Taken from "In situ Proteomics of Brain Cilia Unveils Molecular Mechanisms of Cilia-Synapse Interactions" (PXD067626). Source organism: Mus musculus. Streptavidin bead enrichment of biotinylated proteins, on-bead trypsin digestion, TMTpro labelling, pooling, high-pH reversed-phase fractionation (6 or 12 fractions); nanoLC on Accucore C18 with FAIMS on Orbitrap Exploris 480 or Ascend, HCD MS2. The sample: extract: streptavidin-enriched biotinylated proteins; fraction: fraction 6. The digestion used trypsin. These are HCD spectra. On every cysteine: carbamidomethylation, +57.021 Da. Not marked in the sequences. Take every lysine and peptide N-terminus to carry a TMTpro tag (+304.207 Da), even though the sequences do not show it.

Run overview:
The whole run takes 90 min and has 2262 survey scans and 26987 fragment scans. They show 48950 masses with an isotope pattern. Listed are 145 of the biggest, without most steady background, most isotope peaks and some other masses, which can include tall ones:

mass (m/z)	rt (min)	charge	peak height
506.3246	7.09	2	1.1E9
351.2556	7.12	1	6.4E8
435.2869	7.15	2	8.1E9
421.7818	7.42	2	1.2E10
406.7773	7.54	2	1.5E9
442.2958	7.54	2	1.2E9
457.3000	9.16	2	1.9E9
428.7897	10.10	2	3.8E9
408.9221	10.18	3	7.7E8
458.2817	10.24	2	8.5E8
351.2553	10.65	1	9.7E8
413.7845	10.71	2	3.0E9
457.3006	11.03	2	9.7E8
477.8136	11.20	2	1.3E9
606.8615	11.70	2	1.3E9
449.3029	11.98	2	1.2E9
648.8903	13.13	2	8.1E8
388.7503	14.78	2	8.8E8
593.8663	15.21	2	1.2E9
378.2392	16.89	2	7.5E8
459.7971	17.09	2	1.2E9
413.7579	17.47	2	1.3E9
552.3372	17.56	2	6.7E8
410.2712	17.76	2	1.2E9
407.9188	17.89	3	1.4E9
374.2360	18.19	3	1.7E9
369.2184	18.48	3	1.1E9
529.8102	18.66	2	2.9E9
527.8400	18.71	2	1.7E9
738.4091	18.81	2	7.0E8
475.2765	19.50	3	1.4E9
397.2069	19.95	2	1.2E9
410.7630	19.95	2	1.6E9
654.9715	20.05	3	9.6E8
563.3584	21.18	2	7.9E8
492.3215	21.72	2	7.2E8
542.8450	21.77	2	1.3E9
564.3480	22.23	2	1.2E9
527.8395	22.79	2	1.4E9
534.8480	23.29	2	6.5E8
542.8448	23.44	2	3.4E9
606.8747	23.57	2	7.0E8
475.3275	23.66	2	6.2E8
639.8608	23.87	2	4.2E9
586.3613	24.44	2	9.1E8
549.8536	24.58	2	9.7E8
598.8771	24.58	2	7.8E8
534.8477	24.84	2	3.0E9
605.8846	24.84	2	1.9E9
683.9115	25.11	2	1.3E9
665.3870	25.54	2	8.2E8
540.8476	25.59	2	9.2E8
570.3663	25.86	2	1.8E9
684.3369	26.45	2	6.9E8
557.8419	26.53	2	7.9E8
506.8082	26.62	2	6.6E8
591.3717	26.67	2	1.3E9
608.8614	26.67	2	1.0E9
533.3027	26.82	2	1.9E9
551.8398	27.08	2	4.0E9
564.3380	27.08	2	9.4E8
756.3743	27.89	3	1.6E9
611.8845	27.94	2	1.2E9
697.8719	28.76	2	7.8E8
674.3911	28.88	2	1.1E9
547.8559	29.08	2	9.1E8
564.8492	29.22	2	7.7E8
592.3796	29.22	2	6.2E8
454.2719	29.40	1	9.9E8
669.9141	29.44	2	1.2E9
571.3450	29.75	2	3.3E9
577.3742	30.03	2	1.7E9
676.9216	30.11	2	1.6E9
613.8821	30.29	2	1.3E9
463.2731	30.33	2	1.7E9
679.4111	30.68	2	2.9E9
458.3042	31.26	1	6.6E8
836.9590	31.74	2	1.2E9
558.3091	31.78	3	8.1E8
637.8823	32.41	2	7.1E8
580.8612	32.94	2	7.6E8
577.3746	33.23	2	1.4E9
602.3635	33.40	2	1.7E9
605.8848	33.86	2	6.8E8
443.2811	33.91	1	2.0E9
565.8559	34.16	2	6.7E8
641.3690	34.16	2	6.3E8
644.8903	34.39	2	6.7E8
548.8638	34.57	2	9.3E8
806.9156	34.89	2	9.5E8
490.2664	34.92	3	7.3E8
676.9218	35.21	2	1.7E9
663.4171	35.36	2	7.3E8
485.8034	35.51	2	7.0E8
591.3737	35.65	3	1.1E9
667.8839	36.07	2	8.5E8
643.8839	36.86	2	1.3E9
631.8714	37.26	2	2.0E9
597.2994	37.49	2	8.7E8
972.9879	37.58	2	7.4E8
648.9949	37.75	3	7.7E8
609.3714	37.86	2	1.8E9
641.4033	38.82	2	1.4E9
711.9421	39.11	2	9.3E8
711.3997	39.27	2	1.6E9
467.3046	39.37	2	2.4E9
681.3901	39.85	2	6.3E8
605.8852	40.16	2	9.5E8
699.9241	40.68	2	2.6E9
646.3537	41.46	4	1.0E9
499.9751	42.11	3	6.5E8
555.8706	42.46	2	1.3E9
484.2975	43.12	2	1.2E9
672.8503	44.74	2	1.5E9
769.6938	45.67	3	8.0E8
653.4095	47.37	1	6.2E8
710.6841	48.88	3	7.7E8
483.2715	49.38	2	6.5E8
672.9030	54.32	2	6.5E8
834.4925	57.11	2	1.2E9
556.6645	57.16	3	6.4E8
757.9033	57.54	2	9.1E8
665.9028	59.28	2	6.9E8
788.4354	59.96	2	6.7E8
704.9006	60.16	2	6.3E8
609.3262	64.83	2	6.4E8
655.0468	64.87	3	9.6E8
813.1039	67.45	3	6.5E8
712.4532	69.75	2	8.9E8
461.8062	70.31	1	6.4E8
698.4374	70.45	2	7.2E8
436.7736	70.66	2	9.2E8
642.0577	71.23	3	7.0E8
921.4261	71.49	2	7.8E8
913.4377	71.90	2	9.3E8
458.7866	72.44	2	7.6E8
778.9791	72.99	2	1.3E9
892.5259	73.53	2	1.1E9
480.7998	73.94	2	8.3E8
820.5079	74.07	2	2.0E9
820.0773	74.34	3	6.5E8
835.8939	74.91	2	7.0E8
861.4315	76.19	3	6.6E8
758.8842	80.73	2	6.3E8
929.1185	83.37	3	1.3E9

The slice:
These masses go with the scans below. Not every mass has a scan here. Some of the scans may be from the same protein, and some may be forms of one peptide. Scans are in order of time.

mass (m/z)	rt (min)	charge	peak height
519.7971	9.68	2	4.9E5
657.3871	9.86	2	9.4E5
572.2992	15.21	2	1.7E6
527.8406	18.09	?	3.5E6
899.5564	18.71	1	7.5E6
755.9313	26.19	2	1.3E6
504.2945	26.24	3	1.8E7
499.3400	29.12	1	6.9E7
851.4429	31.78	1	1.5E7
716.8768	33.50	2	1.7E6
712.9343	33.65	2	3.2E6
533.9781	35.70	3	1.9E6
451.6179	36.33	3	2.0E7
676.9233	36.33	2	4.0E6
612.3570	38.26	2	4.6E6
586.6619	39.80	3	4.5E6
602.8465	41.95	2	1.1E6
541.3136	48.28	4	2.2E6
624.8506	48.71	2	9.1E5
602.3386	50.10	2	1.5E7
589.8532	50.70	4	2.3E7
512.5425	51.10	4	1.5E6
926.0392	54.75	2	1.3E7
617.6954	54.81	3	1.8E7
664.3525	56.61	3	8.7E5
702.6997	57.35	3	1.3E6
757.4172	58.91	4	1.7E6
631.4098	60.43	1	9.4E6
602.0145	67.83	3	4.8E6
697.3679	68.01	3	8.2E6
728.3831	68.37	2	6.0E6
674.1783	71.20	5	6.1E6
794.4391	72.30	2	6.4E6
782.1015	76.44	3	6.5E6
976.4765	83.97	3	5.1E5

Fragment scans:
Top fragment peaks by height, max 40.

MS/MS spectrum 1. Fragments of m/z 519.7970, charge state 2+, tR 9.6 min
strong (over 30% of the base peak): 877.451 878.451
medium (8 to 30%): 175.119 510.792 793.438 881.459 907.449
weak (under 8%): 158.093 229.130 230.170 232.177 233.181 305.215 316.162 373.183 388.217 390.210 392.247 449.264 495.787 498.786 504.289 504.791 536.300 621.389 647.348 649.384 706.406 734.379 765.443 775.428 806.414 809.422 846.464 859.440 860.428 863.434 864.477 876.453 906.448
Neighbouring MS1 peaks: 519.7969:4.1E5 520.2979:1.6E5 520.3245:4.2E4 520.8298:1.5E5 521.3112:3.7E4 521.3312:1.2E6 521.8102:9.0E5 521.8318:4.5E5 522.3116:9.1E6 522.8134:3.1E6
Labelled peaks: 175.119 -> y1; 390.210 -> y4; 647.348 -> y7; 392.247 -> b1; 449.264 -> b2; 536.300 -> b3; 649.384 -> b4; 706.406 -> b5; 793.438 -> b6; 864.477 -> b7; 158.093 -> y1-NH3; 229.130 -> y2-NH3; 316.162 -> y3-NH3; 373.183 -> y4-NH3; 775.428 -> b6-H2O; 846.464 -> b7-H2O; 621.389 -> a4; 765.443 -> a6; 510.792 -> parent-H2O^2; 305.215 -> intact tag
Suggested sequence: SGSLGSAR
How sure: secure, 99%
Protein: DENN domain-containing protein 4B (Dennd4b, Q3U1Y4)

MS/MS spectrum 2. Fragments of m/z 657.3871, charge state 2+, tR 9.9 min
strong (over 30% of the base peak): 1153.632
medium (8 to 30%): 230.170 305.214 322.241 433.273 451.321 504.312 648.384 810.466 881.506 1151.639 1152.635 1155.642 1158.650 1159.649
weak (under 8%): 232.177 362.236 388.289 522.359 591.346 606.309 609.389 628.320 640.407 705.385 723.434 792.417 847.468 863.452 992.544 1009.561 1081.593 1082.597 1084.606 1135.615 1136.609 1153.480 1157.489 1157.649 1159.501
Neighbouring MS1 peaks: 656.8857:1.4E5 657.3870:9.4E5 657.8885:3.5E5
Labelled peaks: 451.321 -> y1; 609.389 -> y3; 723.434 -> y4; 810.466 -> y5; 881.506 -> y6; 433.273 -> b1; 504.312 -> b2; 591.346 -> b3; 705.385 -> b4; 863.452 -> b6; 648.384 -> parent-H2O^2; 305.214 -> intact tag
Suggested sequence: QASNASK
How sure: favoured, 80%
Could also be: QASNSAK (outside chance, 15%)
Protein: XK-related protein 4 (Xkr4, Q5GH67), if the peptide is right

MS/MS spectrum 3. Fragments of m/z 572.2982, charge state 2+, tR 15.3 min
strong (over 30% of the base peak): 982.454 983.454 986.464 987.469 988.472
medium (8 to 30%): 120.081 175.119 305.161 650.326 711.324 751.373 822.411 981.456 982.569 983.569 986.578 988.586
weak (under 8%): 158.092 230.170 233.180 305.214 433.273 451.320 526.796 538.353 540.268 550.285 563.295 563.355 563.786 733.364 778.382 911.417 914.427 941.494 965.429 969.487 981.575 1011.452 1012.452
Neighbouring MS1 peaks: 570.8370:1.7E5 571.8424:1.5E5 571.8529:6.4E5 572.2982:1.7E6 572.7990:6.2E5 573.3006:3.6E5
Labelled peaks: 175.119 -> y1; 711.324 -> y6; 433.273 -> b1; 650.326 -> b3; 751.373 -> b4; 822.411 -> b5; 969.487 -> b6; 158.092 -> y1-NH3; 305.161 -> y2-NH3; 733.364 -> b4-H2O; 563.295 -> parent-H2O^2; 563.786 -> parent-NH3^2; 120.081 -> imm. F; 305.214 -> intact tag
Suggested sequence: QGCTAFR
How sure: probable, 95%
Protein: Dedicator of cytokinesis protein 9 (Dock9, Q8BIK4)

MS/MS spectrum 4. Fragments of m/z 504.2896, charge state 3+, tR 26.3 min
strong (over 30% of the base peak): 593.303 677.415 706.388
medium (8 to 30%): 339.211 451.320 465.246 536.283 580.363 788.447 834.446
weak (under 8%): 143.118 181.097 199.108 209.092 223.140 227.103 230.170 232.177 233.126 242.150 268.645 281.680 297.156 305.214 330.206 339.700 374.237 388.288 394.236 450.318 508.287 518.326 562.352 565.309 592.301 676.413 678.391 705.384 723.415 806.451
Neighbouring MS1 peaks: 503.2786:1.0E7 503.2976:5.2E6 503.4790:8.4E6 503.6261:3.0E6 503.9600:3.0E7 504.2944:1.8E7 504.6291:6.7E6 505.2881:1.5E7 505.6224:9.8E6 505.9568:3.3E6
Labelled peaks: 451.320 -> y1; 580.363 -> y2; 677.415 -> y3; 339.211 -> y3^2; 465.246 -> b1; 536.283 -> b2; 593.303 -> b3; 706.388 -> b4; 834.446 -> b5; 562.352 -> y2-H2O; 281.680 -> y2-H2O^2; 330.206 -> y3-H2O^2; 788.447 -> y4-NH3; 394.236 -> y4-H2O^2; 508.287 -> a2; 565.309 -> a3; 678.391 -> a4; 806.451 -> a5; 199.108 -> int. PE-CO; 209.092 -> int. PE-H2O; 227.103 -> int. PE; 242.150 -> int. IQ; 305.214 -> intact tag
Suggested sequence: CAGIQPEK
How sure: secure, 99%
Protein: NAD-dependent malic enzyme, mitochondrial (Me2, Q99KE1)

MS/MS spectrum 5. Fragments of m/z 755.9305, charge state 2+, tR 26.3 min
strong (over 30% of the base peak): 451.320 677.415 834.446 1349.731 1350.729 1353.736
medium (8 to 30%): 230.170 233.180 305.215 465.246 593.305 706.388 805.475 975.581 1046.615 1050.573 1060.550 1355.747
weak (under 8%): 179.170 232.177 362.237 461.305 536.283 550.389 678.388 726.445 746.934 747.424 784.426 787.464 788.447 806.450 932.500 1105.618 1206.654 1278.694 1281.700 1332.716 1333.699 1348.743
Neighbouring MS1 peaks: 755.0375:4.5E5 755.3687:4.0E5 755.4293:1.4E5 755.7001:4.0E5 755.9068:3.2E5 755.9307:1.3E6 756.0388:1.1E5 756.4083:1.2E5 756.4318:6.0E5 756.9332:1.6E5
Same neutral mass as scan 4, in a different charge state and at about the same time. Recurring here: that scan's b1, b2, b3, b4, b5, y1 and y3.
Labelled peaks: 451.320 -> y1; 677.415 -> y3; 805.475 -> y4; 975.581 -> y6; 1046.615 -> y7; 465.246 -> b1; 536.283 -> b2; 593.305 -> b3; 706.388 -> b4; 834.446 -> b5; 1060.550 -> b7; 787.464 -> y4-H2O; 788.447 -> y4-NH3; 806.450 -> a5; 747.424 -> parent-NH3^2; 305.215 -> intact tag
Suggested sequence: CAGIQPEK
How sure: secure, 99%
Protein: NAD-dependent malic enzyme, mitochondrial (Me2, Q99KE1)

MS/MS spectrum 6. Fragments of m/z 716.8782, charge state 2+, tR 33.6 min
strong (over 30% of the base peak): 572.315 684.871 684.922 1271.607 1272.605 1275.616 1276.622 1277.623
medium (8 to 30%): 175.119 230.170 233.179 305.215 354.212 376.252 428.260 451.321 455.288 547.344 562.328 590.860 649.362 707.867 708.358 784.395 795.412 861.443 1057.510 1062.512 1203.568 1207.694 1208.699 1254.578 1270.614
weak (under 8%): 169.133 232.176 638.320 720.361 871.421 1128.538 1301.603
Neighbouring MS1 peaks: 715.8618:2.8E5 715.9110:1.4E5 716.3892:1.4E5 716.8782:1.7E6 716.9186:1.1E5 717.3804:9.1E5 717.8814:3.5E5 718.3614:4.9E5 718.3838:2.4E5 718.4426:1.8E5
Labelled peaks: 175.119 -> y1; 572.315 -> y5; 784.395 -> y7; 871.421 -> y8; 1057.510 -> y9; 376.252 -> b1; 562.328 -> b2; 649.362 -> b3; 861.443 -> b5; 1062.512 -> b7; 354.212 -> y3-NH3; 707.867 -> parent-H2O^2; 305.215 -> intact tag
Suggested sequence: AWSPDNSPVR
How sure: secure, 99%
Protein: Twinfilin-2 (Twf2, Q9Z0P5)

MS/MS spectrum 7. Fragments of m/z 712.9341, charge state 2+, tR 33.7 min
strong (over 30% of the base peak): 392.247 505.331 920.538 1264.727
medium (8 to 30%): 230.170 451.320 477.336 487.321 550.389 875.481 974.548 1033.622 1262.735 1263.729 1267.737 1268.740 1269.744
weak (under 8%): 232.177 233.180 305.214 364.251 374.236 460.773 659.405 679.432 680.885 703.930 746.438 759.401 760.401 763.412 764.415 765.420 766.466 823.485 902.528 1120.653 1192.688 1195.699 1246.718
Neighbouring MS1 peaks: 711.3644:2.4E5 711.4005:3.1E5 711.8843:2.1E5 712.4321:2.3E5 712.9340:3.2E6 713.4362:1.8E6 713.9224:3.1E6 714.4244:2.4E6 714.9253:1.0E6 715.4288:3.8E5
Labelled peaks: 451.320 -> y1; 550.389 -> y2; 679.432 -> y3; 766.466 -> y4; 823.485 -> y5; 920.538 -> y6; 460.773 -> y6^2; 1033.622 -> y7; 392.247 -> b1; 505.331 -> b2; 659.405 -> b4; 746.438 -> b5; 875.481 -> b6; 974.548 -> b7; 902.528 -> y6-H2O; 487.321 -> b2-H2O; 364.251 -> a1; 477.336 -> a2; 703.930 -> parent-H2O^2; 305.214 -> intact tag
Suggested sequence: SIPGSEVK
How sure: secure, 99%
Protein: Triple functional domain protein (Trio, Q0KL02)

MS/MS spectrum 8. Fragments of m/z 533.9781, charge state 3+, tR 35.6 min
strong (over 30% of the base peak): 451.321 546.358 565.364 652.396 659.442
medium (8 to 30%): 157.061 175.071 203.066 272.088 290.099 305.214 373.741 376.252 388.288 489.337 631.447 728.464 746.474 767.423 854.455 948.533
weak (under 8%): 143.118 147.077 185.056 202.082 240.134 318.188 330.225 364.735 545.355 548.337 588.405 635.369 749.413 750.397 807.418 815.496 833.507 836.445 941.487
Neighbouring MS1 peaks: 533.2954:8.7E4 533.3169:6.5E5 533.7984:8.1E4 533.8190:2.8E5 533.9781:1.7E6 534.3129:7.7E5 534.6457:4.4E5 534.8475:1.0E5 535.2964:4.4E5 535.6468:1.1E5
Labelled peaks: 451.321 -> y1; 565.364 -> y2; 652.396 -> y3; 767.423 -> y4; 854.455 -> y5; 941.487 -> y6; 376.252 -> b1; 489.337 -> b2; 546.358 -> b3; 659.442 -> b4; 746.474 -> b5; 833.507 -> b6; 948.533 -> b7; 548.337 -> y2-NH3; 635.369 -> y3-NH3; 318.188 -> y3-NH3^2; 749.413 -> y4-H2O; 750.397 -> y4-NH3; 836.445 -> y5-H2O; 728.464 -> b5-H2O; 815.496 -> b6-H2O; 631.447 -> a4; 147.077 -> int. SS-CO; 157.061 -> int. SS-H2O; 175.071 -> int. SS; 185.056 -> int. SD-H2O; 202.082 -> int. SN; 203.066 -> int. SD; 272.088 -> int. SSD-H2O; 290.099 -> int. SSD; 305.214 -> intact tag
Suggested sequence: ALGISSDSNK
How sure: secure, 99%
Protein: Triple functional domain protein (Trio, Q0KL02)

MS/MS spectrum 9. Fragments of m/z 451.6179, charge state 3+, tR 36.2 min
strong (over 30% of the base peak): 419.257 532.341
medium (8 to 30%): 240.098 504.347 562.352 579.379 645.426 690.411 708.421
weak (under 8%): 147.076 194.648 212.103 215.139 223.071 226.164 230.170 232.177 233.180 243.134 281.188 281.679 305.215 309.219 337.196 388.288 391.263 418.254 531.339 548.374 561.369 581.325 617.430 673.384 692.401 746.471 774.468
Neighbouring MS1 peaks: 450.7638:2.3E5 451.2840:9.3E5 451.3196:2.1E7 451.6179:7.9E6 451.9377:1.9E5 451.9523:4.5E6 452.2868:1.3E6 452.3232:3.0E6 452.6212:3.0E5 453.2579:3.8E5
Labelled peaks: 226.164 -> y1^2; 579.379 -> y3; 708.421 -> y4; 419.257 -> b1; 532.341 -> b2; 645.426 -> b3; 774.468 -> b4; 561.369 -> y3-H2O; 562.352 -> y3-NH3; 281.679 -> y3-NH3^2; 690.411 -> y4-H2O; 391.263 -> a1; 504.347 -> a2; 617.430 -> a3; 746.471 -> a4; 215.139 -> int. LE-CO; 243.134 -> int. LE; 305.215 -> intact tag
Suggested sequence: NLLEAGK
How sure: probable, 95%
Protein: RNA-binding protein 28 (Rbm28, Q8CGC6)

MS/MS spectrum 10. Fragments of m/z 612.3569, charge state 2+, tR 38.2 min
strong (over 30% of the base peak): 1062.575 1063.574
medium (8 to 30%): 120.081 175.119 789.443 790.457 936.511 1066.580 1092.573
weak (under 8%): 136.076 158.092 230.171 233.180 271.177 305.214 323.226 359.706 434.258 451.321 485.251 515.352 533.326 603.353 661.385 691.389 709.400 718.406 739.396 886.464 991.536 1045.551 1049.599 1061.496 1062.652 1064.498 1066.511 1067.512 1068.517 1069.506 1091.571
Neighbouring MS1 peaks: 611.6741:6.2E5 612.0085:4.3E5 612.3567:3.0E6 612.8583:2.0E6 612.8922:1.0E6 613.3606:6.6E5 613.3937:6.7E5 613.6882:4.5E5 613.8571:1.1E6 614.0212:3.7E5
Labelled peaks: 175.119 -> y1; 691.389 -> y6; 790.457 -> y7; 434.258 -> b1; 533.326 -> b2; 661.385 -> b3; 718.406 -> b4; 789.443 -> b5; 936.511 -> b6; 1049.599 -> b7; 158.092 -> y1-NH3; 271.177 -> y2-NH3; 603.353 -> parent-H2O^2; 120.081 -> imm. F; 305.214 -> intact tag
Suggested sequence: EVQGAFLR
How sure: secure, 99%
Protein: DENN domain-containing protein 4B (Dennd4b, Q3U1Y4)

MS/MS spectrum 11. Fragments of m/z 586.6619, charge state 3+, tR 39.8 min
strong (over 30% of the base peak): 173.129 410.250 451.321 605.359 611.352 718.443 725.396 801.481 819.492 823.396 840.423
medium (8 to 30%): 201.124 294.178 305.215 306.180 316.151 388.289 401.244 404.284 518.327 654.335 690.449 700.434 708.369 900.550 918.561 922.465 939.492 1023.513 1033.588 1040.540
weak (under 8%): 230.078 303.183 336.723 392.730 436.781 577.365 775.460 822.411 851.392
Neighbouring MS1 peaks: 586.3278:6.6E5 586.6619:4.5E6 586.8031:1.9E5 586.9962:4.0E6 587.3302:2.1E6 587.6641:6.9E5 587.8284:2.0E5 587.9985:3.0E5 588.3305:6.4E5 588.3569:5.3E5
Labelled peaks: 451.321 -> y1; 611.352 -> y2; 306.180 -> y2^2; 725.396 -> y3; 840.423 -> y4; 939.492 -> y5; 1040.540 -> y6; 404.284 -> b1; 518.327 -> b2; 605.359 -> b3; 718.443 -> b4; 819.492 -> b5; 918.561 -> b6; 1033.588 -> b7; 708.369 -> y3-NH3; 822.411 -> y4-H2O; 823.396 -> y4-NH3; 922.465 -> y5-NH3; 1023.513 -> y6-NH3; 700.434 -> b4-H2O; 801.481 -> b5-H2O; 900.550 -> b6-H2O; 577.365 -> a3; 690.449 -> a4; 173.129 -> int. SI-CO; 201.124 -> int. SI; 230.078 -> int. DN; 316.151 -> int. TVD; 305.215 -> intact tag
Suggested sequence: VNSITVDNCK
How sure: secure, 99%
Protein: Adenylyl cyclase-associated protein 2 (Cap2, Q9CYT6)

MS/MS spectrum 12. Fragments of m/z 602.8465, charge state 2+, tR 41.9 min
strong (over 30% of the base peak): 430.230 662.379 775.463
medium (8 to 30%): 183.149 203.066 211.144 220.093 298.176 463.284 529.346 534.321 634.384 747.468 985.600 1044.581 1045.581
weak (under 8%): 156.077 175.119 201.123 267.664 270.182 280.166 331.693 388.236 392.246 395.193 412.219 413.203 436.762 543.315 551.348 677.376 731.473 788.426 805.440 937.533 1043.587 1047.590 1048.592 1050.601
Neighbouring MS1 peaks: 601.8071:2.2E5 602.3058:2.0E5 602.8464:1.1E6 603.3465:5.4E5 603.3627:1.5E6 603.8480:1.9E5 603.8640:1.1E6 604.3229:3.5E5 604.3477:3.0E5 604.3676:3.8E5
Labelled peaks: 220.093 -> y2; 430.230 -> y4; 543.315 -> y5; 392.246 -> b1; 463.284 -> b2; 534.321 -> b3; 662.379 -> b4; 775.463 -> b5; 985.600 -> b7; 203.066 -> y2-NH3; 412.219 -> y4-H2O; 413.203 -> y4-NH3; 634.384 -> a4; 747.468 -> a5; 183.149 -> int. LP-CO; 201.123 -> int. LS; 211.144 -> int. LP; 280.166 -> int. PLS-H2O; 298.176 -> int. PLS
Suggested sequence: SAAQLPLSN
How sure: secure, 99%
Protein: Prostaglandin E synthase 2 (Ptges2, Q8BWM0)

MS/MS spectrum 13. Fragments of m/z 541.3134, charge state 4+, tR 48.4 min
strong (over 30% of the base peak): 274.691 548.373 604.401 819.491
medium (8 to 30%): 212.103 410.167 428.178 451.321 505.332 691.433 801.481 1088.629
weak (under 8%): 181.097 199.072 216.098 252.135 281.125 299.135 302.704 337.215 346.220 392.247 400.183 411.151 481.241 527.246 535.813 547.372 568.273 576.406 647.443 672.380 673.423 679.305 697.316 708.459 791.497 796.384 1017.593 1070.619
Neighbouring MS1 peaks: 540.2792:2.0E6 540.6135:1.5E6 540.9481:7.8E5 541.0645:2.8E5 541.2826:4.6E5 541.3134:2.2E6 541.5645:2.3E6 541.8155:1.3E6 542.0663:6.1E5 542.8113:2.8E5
Labelled peaks: 451.321 -> y1; 548.373 -> y2; 274.691 -> y2^2; 647.443 -> y3; 672.380 -> y10^2; 392.247 -> b1; 505.332 -> b2; 604.401 -> b3; 691.433 -> b4; 819.491 -> b5; 1017.593 -> b7; 1088.629 -> b8; 673.423 -> b4-H2O; 801.481 -> b5-H2O; 1070.619 -> b8-H2O; 576.406 -> a3; 791.497 -> a5; 212.103 -> int. PN; 216.098 -> int. SQ; 281.125 -> int. PNS-H2O; 299.135 -> int. PNS; 428.178 -> int. PNSE; 481.241 -> int. PTAPN; 527.246 -> int. PNSEV; 568.273 -> int. PTAPNS
Suggested sequence: SLVSQPTAPNSEVPK
How sure: secure, 99%
Protein: FERM, ARHGEF and pleckstrin domain-containing protein 1 (Farp1, F8VPU2)

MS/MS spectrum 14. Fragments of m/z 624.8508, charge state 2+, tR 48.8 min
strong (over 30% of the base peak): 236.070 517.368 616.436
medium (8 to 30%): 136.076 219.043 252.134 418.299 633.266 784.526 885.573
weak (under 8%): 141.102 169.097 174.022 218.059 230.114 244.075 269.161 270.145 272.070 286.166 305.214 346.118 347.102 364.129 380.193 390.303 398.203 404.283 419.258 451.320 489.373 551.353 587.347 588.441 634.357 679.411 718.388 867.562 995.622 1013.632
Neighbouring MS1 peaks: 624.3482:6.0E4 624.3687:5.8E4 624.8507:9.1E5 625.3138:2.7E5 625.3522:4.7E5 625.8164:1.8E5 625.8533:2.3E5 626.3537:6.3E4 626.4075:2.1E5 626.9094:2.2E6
Labelled peaks: 236.070 -> y2; 364.129 -> y3; 633.266 -> y6; 418.299 -> b1; 517.368 -> b2; 616.436 -> b3; 784.526 -> b5; 885.573 -> b6; 1013.632 -> b7; 218.059 -> y2-H2O; 346.118 -> y3-H2O; 347.102 -> y3-NH3; 867.562 -> b6-H2O; 995.622 -> b7-H2O; 390.303 -> a1; 489.373 -> a2; 588.441 -> a3; 141.102 -> int. PA-CO; 169.097 -> int. PA; 230.114 -> int. TQ; 252.134 -> int. PAT-H2O; 270.145 -> int. PAT; 398.203 -> int. PATQ; 305.214 -> intact tag
Suggested sequence: LVVPATQCG
How sure: secure, 99%
Protein: Poly(rC)-binding protein 1 (Pcbp1, P60335)

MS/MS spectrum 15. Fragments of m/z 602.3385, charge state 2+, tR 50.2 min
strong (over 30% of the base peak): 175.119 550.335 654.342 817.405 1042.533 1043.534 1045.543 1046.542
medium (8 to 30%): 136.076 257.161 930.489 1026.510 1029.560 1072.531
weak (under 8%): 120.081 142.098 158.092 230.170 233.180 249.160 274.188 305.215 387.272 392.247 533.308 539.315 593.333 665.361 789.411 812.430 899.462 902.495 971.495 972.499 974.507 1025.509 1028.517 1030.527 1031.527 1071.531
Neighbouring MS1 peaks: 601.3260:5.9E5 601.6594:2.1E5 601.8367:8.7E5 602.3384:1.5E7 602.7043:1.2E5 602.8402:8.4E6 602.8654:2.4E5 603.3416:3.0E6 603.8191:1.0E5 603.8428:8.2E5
Labelled peaks: 175.119 -> y1; 274.188 -> y2; 387.272 -> y3; 550.335 -> y4; 665.361 -> y5; 812.430 -> y6; 392.247 -> b1; 539.315 -> b2; 654.342 -> b3; 817.405 -> b4; 930.489 -> b5; 1029.560 -> b6; 158.092 -> y1-NH3; 257.161 -> y2-NH3; 533.308 -> y4-NH3; 789.411 -> a4; 902.495 -> a5; 593.333 -> parent-H2O^2; 120.081 -> imm. F; 136.076 -> imm. Y; 305.215 -> intact tag
Suggested sequence: SFDYIVR
How sure: secure, 99%
Protein: Prostaglandin E synthase 2 (Ptges2, Q8BWM0)

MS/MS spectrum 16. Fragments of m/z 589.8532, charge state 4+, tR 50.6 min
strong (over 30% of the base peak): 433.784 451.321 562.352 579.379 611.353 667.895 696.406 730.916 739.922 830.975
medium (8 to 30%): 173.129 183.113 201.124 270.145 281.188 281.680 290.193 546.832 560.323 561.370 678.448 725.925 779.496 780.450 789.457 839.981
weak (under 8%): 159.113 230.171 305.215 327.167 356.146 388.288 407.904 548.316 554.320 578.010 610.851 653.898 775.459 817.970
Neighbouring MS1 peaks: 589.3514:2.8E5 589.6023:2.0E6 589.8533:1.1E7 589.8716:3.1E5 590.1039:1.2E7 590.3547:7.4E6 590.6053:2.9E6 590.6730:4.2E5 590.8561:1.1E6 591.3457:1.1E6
Labelled peaks: 451.321 -> y1; 579.379 -> y2; 290.193 -> y2^2; 678.448 -> y3; 779.496 -> y4; 433.784 -> b2^2; 546.832 -> b4^2; 611.353 -> b5^2; 667.895 -> b6^2; 696.406 -> b7^2; 739.922 -> b8^2; 789.457 -> b9^2; 839.981 -> b10^2; 561.370 -> y2-H2O; 562.352 -> y2-NH3; 281.680 -> y2-NH3^2; 730.916 -> b8-H2O^2; 780.450 -> b9-H2O^2; 830.975 -> b10-H2O^2; 173.129 -> int. VT-CO; 183.113 -> int. VT-H2O; 201.124 -> int. VT; 356.146 -> int. PEE; 305.215 -> intact tag
Suggested sequence: EKPEELGSVTVQK
How sure: secure, 99%
Protein: Mitochondrial carrier homolog 2 (Mtch2, Q791V5)

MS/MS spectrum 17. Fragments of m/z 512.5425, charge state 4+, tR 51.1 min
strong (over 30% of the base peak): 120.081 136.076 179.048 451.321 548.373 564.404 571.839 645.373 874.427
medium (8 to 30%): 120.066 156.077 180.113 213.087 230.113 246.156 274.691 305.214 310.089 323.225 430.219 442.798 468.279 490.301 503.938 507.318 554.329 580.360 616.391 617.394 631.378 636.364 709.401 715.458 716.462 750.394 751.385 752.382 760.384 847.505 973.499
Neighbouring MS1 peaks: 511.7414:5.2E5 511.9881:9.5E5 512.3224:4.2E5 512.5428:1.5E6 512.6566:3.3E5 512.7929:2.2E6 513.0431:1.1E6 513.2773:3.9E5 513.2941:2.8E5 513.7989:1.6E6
Labelled peaks: 451.321 -> y1; 548.373 -> y2; 274.691 -> y2^2; 490.301 -> b5^2; 554.329 -> b6^2; 750.394 -> b9^2; 136.076 -> imm. Y; 305.214 -> intact tag
Suggested sequence: REYLLQYNDPK
How sure: probable, 90%
Protein: NADH dehydrogenase [ubiquinone] 1 beta subcomplex subunit 4 (Ndufb4, Q9CQC7)

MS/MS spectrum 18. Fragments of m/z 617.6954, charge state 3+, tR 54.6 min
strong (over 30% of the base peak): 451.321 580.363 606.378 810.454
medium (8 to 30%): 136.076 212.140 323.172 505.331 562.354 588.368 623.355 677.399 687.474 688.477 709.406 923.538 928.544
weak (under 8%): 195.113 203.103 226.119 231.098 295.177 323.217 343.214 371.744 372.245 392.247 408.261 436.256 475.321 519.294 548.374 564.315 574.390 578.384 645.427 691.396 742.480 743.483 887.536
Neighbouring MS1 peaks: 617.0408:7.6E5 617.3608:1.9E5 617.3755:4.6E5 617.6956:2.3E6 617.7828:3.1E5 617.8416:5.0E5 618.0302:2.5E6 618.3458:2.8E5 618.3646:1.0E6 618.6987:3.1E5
Labelled peaks: 451.321 -> y1; 580.363 -> y2; 709.406 -> y3; 810.454 -> y4; 923.538 -> y5; 623.355 -> y8^2; 392.247 -> b1; 505.331 -> b2; 606.378 -> b3; 928.544 -> b6; 562.354 -> y2-H2O; 691.396 -> y3-H2O; 588.368 -> b3-H2O; 578.384 -> a3; 195.113 -> int. PP; 203.103 -> int. TE-CO; 226.119 -> int. PQ; 231.098 -> int. TE; 323.172 -> int. PPQ; 436.256 -> int. PPQI
Suggested sequence: SLTPPQITEEK
How sure: secure, 99%
Protein: NAD-dependent malic enzyme, mitochondrial (Me2, Q99KE1)

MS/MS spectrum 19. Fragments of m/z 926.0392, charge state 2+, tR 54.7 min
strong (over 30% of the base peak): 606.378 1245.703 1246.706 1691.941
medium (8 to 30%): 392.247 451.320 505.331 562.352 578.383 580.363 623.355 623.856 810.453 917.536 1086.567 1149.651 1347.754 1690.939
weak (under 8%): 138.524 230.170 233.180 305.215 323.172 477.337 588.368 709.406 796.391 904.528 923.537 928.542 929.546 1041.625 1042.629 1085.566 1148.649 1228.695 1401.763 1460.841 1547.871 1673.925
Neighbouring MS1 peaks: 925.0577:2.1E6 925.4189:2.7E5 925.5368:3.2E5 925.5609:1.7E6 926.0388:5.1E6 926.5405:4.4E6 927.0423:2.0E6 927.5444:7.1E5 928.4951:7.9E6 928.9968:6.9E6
The same neutral mass as scan 18, in a different charge state and at about the same time. The peaks in common include scan 18's b3, b6, y1, y2, y3, y4, y5 and y8^2.
Labelled peaks: 451.320 -> y1; 580.363 -> y2; 709.406 -> y3; 810.453 -> y4; 923.537 -> y5; 1148.649 -> y7; 1245.703 -> y8; 623.355 -> y8^2; 392.247 -> b1; 505.331 -> b2; 606.378 -> b3; 928.542 -> b6; 1041.625 -> b7; 562.352 -> y2-H2O; 588.368 -> b3-H2O; 477.337 -> a2; 578.383 -> a3; 323.172 -> int. PPQ; 305.215 -> intact tag; 929.546 -> b6 13C; 1042.629 -> b7 13C
Suggested sequence: SLTPPQITEEK
How sure: secure, 99%
Protein: NAD-dependent malic enzyme, mitochondrial (Me2, Q99KE1)

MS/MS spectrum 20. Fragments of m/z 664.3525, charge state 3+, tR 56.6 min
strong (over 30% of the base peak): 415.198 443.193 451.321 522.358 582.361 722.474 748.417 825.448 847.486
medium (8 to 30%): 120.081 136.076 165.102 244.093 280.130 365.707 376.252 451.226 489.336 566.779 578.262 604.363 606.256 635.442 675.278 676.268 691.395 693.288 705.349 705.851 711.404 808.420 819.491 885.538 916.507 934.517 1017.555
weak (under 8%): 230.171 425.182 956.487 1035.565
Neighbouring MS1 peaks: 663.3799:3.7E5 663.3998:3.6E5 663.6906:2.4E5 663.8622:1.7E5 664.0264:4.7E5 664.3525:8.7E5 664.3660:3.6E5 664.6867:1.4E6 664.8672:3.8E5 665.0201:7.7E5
Labelled peaks: 451.321 -> y1; 582.361 -> y2; 711.404 -> y3; 825.448 -> y4; 956.487 -> y5; 376.252 -> b1; 489.336 -> b2; 604.363 -> b3; 691.395 -> b4; 748.417 -> b5; 847.486 -> b6; 934.517 -> b7; 1035.565 -> b8; 808.420 -> y4-NH3; 916.507 -> b7-H2O; 1017.555 -> b8-H2O; 819.491 -> a6; 244.093 -> int. NE
Suggested sequence: ALDSGVSTMNEMK
How sure: secure, 99%
Protein: Mitochondrial carrier homolog 2 (Mtch2, Q791V5)

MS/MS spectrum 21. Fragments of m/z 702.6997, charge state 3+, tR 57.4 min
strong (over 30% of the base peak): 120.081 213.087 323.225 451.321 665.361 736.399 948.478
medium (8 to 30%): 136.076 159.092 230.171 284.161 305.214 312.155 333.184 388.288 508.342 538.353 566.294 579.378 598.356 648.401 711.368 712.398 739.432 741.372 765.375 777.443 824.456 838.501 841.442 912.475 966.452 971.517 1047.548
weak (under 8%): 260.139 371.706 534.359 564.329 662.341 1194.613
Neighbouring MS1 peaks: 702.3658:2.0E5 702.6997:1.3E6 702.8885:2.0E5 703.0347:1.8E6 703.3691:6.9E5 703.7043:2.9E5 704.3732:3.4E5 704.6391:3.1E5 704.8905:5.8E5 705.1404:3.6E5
Labelled peaks: 451.321 -> y1; 598.356 -> y2; 712.398 -> y3; 841.442 -> y4; 912.475 -> y5; 566.294 -> b2; 665.361 -> b3; 736.399 -> b4; 948.478 -> b6; 1047.548 -> b7; 1194.613 -> b8; 534.359 -> y2-CH4SO; 648.401 -> y3-CH4SO; 777.443 -> y4-CH4SO; 213.087 -> int. PD; 312.155 -> int. PDV; 120.081 -> imm. F; 305.214 -> intact tag
Suggested sequence: TCVAPDVFAENM(ox)K
How sure: secure, 99%
Protein: Hydroxymethylglutaryl-CoA synthase, cytoplasmic (Hmgcs1, Q8JZK9)

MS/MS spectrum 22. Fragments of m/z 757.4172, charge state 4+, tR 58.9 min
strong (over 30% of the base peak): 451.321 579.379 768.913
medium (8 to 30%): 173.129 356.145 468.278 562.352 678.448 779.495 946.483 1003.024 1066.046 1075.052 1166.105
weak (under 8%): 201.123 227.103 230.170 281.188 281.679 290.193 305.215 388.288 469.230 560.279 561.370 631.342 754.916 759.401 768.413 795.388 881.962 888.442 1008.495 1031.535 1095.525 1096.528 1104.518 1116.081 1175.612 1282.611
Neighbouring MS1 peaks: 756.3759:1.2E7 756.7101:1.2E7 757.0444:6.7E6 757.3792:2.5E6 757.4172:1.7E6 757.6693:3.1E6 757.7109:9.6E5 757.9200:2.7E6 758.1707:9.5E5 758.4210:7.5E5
Relative to scan 16, this peptide measures about 670.26 Da heavier. Shared peaks include scan 16's y1, y2, y2^2, y3 and y4. Shifted by that mass, divided by the ion's charge: scan 16's b2^2 to 768.913 (b7^2 here), b4^2 to 881.962 (b9^2 here), b5^2 to 946.483 (b10^2 here), b6^2 to 1003.024 (b11^2 here), b7^2 to 1031.535 (b12^2 here).
Labelled peaks: 451.321 -> y1; 579.379 -> y2; 290.193 -> y2^2; 678.448 -> y3; 779.495 -> y4; 468.278 -> b1; 631.342 -> b2; 759.401 -> b3; 888.442 -> b4; 1104.518 -> b6; 768.913 -> b7^2; 881.962 -> b9^2; 946.483 -> b10^2; 1003.024 -> b11^2; 1031.535 -> b12^2; 1075.052 -> b13^2; 561.370 -> y2-H2O; 562.352 -> y2-NH3; 281.679 -> y2-NH3^2; 1066.046 -> b13-H2O^2; 1116.081 -> b14-NH3^2; 1166.105 -> b15-H2O^2; 173.129 -> int. VT-CO; 201.123 -> int. VT; 227.103 -> int. PE; 356.145 -> int. PEE; 469.230 -> int. PEEL; 305.215 -> intact tag
Suggested sequence: YYQESEKPEELGSVTVQK
How sure: secure, 99%
Protein: Mitochondrial carrier homolog 2 (Mtch2, Q791V5)

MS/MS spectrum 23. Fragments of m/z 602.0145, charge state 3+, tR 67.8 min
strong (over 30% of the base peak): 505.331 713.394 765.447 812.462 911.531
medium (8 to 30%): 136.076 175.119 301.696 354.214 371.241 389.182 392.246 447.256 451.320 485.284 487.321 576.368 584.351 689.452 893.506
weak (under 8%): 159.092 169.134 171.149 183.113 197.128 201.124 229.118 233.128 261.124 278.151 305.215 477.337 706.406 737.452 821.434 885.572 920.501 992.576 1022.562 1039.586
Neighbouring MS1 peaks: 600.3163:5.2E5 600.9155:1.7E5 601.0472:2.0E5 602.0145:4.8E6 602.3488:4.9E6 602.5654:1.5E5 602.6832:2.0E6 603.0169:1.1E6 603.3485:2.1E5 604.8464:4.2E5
Labelled peaks: 175.119 -> y1; 371.241 -> y3; 485.284 -> y4; 584.351 -> y5; 713.394 -> y6; 812.462 -> y7; 911.531 -> y8; 1039.586 -> y9; 392.246 -> b1; 505.331 -> b2; 765.447 -> b4; 893.506 -> b5; 992.576 -> b6; 354.214 -> y3-NH3; 1022.562 -> y9-NH3; 487.321 -> b2-H2O; 477.337 -> a2; 737.452 -> a4; 169.134 -> int. PV-CO; 197.128 -> int. PV; 201.124 -> int. VE-CO; 229.118 -> int. VE; 233.128 -> int. PY-CO; 261.124 -> int. PY; 389.182 -> int. PYQ; 136.076 -> imm. Y; 305.215 -> intact tag
Suggested sequence: SLPYQVVEVNPVR
How sure: secure, 99%
Protein: Prostaglandin E synthase 2 (Ptges2, Q8BWM0)

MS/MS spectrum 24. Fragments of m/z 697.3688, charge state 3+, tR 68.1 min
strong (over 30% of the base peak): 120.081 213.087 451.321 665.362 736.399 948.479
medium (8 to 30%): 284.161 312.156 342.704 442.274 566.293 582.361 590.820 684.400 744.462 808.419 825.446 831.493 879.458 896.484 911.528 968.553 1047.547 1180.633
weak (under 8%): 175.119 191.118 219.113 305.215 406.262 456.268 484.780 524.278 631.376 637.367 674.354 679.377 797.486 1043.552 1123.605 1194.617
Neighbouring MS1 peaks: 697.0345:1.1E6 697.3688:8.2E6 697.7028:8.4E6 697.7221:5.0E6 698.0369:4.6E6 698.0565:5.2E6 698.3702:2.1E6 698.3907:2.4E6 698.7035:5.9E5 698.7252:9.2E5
Against scan 21, this peptide measures about 15.99 Da lighter. Shared peaks include scan 21's b2, b3, b4, b6, b7, b8 and y1. Moved by the same mass: scan 21's y2 to 582.361, y4 to 825.446, y5 to 896.484.
Labelled peaks: 451.321 -> y1; 582.361 -> y2; 825.446 -> y4; 896.484 -> y5; 1043.552 -> y6; 406.262 -> b1; 566.293 -> b2; 665.362 -> b3; 736.399 -> b4; 948.479 -> b6; 1047.547 -> b7; 1194.617 -> b8; 679.377 -> y3-NH3; 808.419 -> y4-NH3; 879.458 -> y5-NH3; 637.367 -> a3; 191.118 -> int. FA-CO; 213.087 -> int. PD; 219.113 -> int. FA; 312.156 -> int. PDV; 120.081 -> imm. F; 305.215 -> intact tag
Suggested sequence: TCVAPDVFAENMK
How sure: secure, 99%
Protein: Hydroxymethylglutaryl-CoA synthase, cytoplasmic (Hmgcs1, Q8JZK9)
Likely co-fragmented peptide: HLEINPDHSIIETLR, 3+, precursor 697.72. Ions: 175.119 -> y1; 631.376 -> y5; 684.400 -> b3; 744.462 -> y6; 797.486 -> b4; 831.493 -> y7; 911.528 -> b5; 968.553 -> y8; 1123.605 -> b7; 1180.633 -> y10

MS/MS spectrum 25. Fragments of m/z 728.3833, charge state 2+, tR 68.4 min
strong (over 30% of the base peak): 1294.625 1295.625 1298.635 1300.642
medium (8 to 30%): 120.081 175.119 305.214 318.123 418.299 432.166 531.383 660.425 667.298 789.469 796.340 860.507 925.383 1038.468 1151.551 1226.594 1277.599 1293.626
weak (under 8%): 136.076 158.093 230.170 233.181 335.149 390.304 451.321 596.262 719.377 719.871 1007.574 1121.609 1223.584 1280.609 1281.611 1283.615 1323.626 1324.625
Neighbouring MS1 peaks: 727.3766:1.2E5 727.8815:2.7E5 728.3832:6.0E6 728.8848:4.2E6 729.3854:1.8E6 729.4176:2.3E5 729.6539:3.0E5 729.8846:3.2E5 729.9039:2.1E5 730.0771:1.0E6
Labelled peaks: 175.119 -> y1; 335.149 -> y2; 596.262 -> y4; 667.298 -> y5; 796.340 -> y6; 925.383 -> y7; 1038.468 -> y8; 418.299 -> b1; 531.383 -> b2; 660.425 -> b3; 789.469 -> b4; 860.507 -> b5; 1007.574 -> b6; 1121.609 -> b7; 158.093 -> y1-NH3; 318.123 -> y2-NH3; 432.166 -> y3-NH3; 390.304 -> a1; 719.377 -> parent-H2O^2; 719.871 -> parent-NH3^2; 120.081 -> imm. F; 305.214 -> intact tag
Suggested sequence: LLEEAFNCR
How sure: secure, 99%
Protein: Thimet oligopeptidase (Thop1, Q8C1A5)

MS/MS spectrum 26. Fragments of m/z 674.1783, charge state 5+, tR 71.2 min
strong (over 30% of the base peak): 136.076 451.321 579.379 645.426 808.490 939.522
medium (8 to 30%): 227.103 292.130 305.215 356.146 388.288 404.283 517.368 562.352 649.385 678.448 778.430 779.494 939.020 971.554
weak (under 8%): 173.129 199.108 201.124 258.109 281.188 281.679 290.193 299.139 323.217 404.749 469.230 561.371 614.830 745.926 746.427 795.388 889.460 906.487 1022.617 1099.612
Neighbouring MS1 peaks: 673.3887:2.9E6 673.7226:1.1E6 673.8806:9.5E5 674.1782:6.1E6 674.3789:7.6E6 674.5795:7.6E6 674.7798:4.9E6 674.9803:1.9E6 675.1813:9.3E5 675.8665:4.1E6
Compared with scan 22, the neutral mass is about 340.22 Da heavier. Shared peaks include that scan's y1, y2, y2^2, y3 and y4. Moved by the same mass, divided by the ion's charge: that scan's b1 to 808.490 (b4 here), b2 to 971.554 (b5 here), b3 to 1099.612 (b6 here), b7^2 to 939.020 (b10^2 here).
Labelled peaks: 451.321 -> y1; 579.379 -> y2; 290.193 -> y2^2; 678.448 -> y3; 779.494 -> y4; 1022.617 -> y7; 745.926 -> y11^2; 404.283 -> b1; 517.368 -> b2; 645.426 -> b3; 808.490 -> b4; 971.554 -> b5; 1099.612 -> b6; 939.020 -> b10^2; 561.371 -> y2-H2O; 562.352 -> y2-NH3; 281.679 -> y2-NH3^2; 173.129 -> int. VT-CO; 199.108 -> int. PE-CO; 201.124 -> int. VT; 227.103 -> int. PE; 258.109 -> int. QE; 292.130 -> int. QY; 356.146 -> int. PEE; 469.230 -> int. PEEL; 649.385 -> int. SEK; 778.430 -> int. ESEK; 136.076 -> imm. Y; 305.215 -> intact tag; 746.427 -> y11^2 13C; 939.522 -> b10^2 13C
Suggested sequence: VLQYYQESEKPEELGSVTVQK
How sure: secure, 99%
Protein: Mitochondrial carrier homolog 2 (Mtch2, Q791V5)

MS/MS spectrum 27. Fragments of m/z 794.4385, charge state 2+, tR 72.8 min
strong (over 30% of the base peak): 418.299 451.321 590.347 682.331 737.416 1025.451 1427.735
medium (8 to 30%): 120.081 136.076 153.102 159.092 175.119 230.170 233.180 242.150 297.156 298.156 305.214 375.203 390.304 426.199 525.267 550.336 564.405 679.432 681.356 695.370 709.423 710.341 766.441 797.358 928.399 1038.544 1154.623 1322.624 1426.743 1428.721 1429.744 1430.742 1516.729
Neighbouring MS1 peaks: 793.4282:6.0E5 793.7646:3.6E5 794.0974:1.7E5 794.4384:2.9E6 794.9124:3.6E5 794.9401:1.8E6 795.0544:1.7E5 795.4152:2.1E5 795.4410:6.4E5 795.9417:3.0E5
Relative to scan 15, the neutral mass is about 384.20 Da heavier. Recurring here: scan 15's y1 and y4. Shifted by that mass: scan 15's b3 to 1038.544 (b7 here).
Labelled peaks: 175.119 -> y1; 550.336 -> y4; 1154.623 -> y10; 1038.544 -> b7; 120.081 -> imm. F; 136.076 -> imm. Y; 305.214 -> intact tag
Suggested sequence: EALASFDYIVR
How sure: uncertain, 55%
Protein: Prostaglandin E synthase 2 (Ptges2, Q8BWM0), if the peptide is right

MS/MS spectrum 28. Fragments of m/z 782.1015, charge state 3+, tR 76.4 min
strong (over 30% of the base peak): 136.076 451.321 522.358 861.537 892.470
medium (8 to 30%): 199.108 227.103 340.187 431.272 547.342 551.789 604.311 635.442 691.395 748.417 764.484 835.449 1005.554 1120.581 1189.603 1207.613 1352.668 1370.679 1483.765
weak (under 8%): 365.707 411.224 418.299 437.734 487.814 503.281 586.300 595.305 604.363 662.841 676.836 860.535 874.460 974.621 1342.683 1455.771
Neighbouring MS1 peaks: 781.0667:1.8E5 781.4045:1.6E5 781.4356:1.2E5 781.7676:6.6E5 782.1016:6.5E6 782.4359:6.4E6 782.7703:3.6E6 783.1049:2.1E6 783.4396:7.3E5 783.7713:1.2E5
Labelled peaks: 451.321 -> y1; 522.358 -> y2; 635.442 -> y3; 764.484 -> y4; 861.537 -> y5; 431.272 -> y5^2; 974.621 -> y6; 487.814 -> y6^2; 418.299 -> b1; 547.342 -> b2; 604.363 -> b3; 691.395 -> b4; 748.417 -> b5; 835.449 -> b6; 892.470 -> b7; 1005.554 -> b8; 1120.581 -> b9; 1207.613 -> b10; 1370.679 -> b11; 1483.765 -> b12; 874.460 -> b7-H2O; 1189.603 -> b10-H2O; 1352.668 -> b11-H2O; 1342.683 -> a11; 1455.771 -> a12; 199.108 -> int. PE-CO; 227.103 -> int. PE; 340.187 -> int. LPE; 411.224 -> int. PELA; 136.076 -> imm. Y
Suggested sequence: LEGSGSGLDSYLPELAK
How sure: secure, 99%
Protein: Dedicator of cytokinesis protein 9 (Dock9, Q8BIK4)

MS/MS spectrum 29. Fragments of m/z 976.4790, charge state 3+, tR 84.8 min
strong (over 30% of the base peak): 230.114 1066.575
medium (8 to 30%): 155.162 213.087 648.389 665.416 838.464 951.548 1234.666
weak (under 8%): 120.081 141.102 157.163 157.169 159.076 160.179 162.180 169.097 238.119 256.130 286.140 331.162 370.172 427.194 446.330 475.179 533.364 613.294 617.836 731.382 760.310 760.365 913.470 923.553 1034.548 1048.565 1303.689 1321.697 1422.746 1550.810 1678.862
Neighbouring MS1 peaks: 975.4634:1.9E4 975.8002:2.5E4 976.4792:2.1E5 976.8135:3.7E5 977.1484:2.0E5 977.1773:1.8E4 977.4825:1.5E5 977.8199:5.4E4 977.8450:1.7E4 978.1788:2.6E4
Labelled peaks: none
Suggested sequence: none found

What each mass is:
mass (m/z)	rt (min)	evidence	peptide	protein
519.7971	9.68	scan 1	SGSLGSAR	Dennd4b
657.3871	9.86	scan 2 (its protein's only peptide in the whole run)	QASNASK (uncertain)	Xkr4, if the peptide is right (rests on one peptide)
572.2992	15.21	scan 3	QGCTAFR	Dock9
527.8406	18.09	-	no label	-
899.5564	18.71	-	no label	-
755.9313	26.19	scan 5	CAGIQPEK	Me2
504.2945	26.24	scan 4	CAGIQPEK	Me2
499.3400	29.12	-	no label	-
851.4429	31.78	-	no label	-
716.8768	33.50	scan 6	AWSPDNSPVR	Twf2
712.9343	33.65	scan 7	SIPGSEVK	Trio
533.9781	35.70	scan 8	ALGISSDSNK	Trio
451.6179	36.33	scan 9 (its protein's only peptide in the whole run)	NLLEAGK	Rbm28 (rests on one peptide)
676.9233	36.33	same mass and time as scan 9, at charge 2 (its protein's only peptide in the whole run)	NLLEAGK	Rbm28 (rests on one peptide)
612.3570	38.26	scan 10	EVQGAFLR	Dennd4b
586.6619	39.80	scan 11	VNSITVDNCK	Cap2
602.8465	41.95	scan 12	SAAQLPLSN	Ptges2
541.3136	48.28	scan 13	SLVSQPTAPNSEVPK	Farp1
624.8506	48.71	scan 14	LVVPATQCG	Pcbp1
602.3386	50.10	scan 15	SFDYIVR	Ptges2
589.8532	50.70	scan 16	EKPEELGSVTVQK	Mtch2
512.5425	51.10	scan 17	REYLLQYNDPK	Ndufb4
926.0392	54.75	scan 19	SLTPPQITEEK	Me2
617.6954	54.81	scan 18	SLTPPQITEEK	Me2
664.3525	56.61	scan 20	ALDSGVSTMNEMK	Mtch2
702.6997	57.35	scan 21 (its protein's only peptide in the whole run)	TCVAPDVFAENM(ox)K	Hmgcs1 (rests on one peptide)
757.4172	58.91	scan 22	YYQESEKPEELGSVTVQK	Mtch2
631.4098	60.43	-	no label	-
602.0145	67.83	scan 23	SLPYQVVEVNPVR	Ptges2
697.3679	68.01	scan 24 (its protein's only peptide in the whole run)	TCVAPDVFAENMK	Hmgcs1 (rests on one peptide)
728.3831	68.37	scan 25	LLEEAFNCR	Thop1
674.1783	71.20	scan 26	VLQYYQESEKPEELGSVTVQK	Mtch2
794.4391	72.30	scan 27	EALASFDYIVR (uncertain)	Ptges2, if the peptide is right
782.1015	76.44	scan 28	LEGSGSGLDSYLPELAK	Dock9
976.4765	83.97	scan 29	no label	-

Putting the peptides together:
- Scans 1 and 10: 2 peptides of DENN domain-containing protein 4B (Dennd4b, Q3U1Y4). These scans cover residues 565-572 and 959-966 of its 1499 residues.
- Scans 3 and 28: 2 peptides of Dedicator of cytokinesis protein 9 (Dock9, Q8BIK4). These scans cover residues 316-332 and 1666-1672 of its 2055 residues.
- Scans 4, 5, 18 and 19: 2 peptides of NAD-dependent malic enzyme, mitochondrial (Me2, Q99KE1). These scans cover residues 190-197 and 576-586 of its 589 residues.
- Scans 7 and 8: 2 peptides of Triple functional domain protein (Trio, Q0KL02). These scans cover residues 1245-1254 and 1267-1274 of its 3102 residues.
- Scans 12, 15 and 23: 3 peptides of Prostaglandin E synthase 2 (Ptges2, Q8BWM0). These scans cover residues 89-97, 123-135 and 259-265 of its 384 residues. Scan 27 may belong here too.
- Scans 16, 20, 22 and 26: 4 peptides of Mitochondrial carrier homolog 2 (Mtch2, Q791V5). These scans cover residues 91-111 and 207-219 of its 303 residues.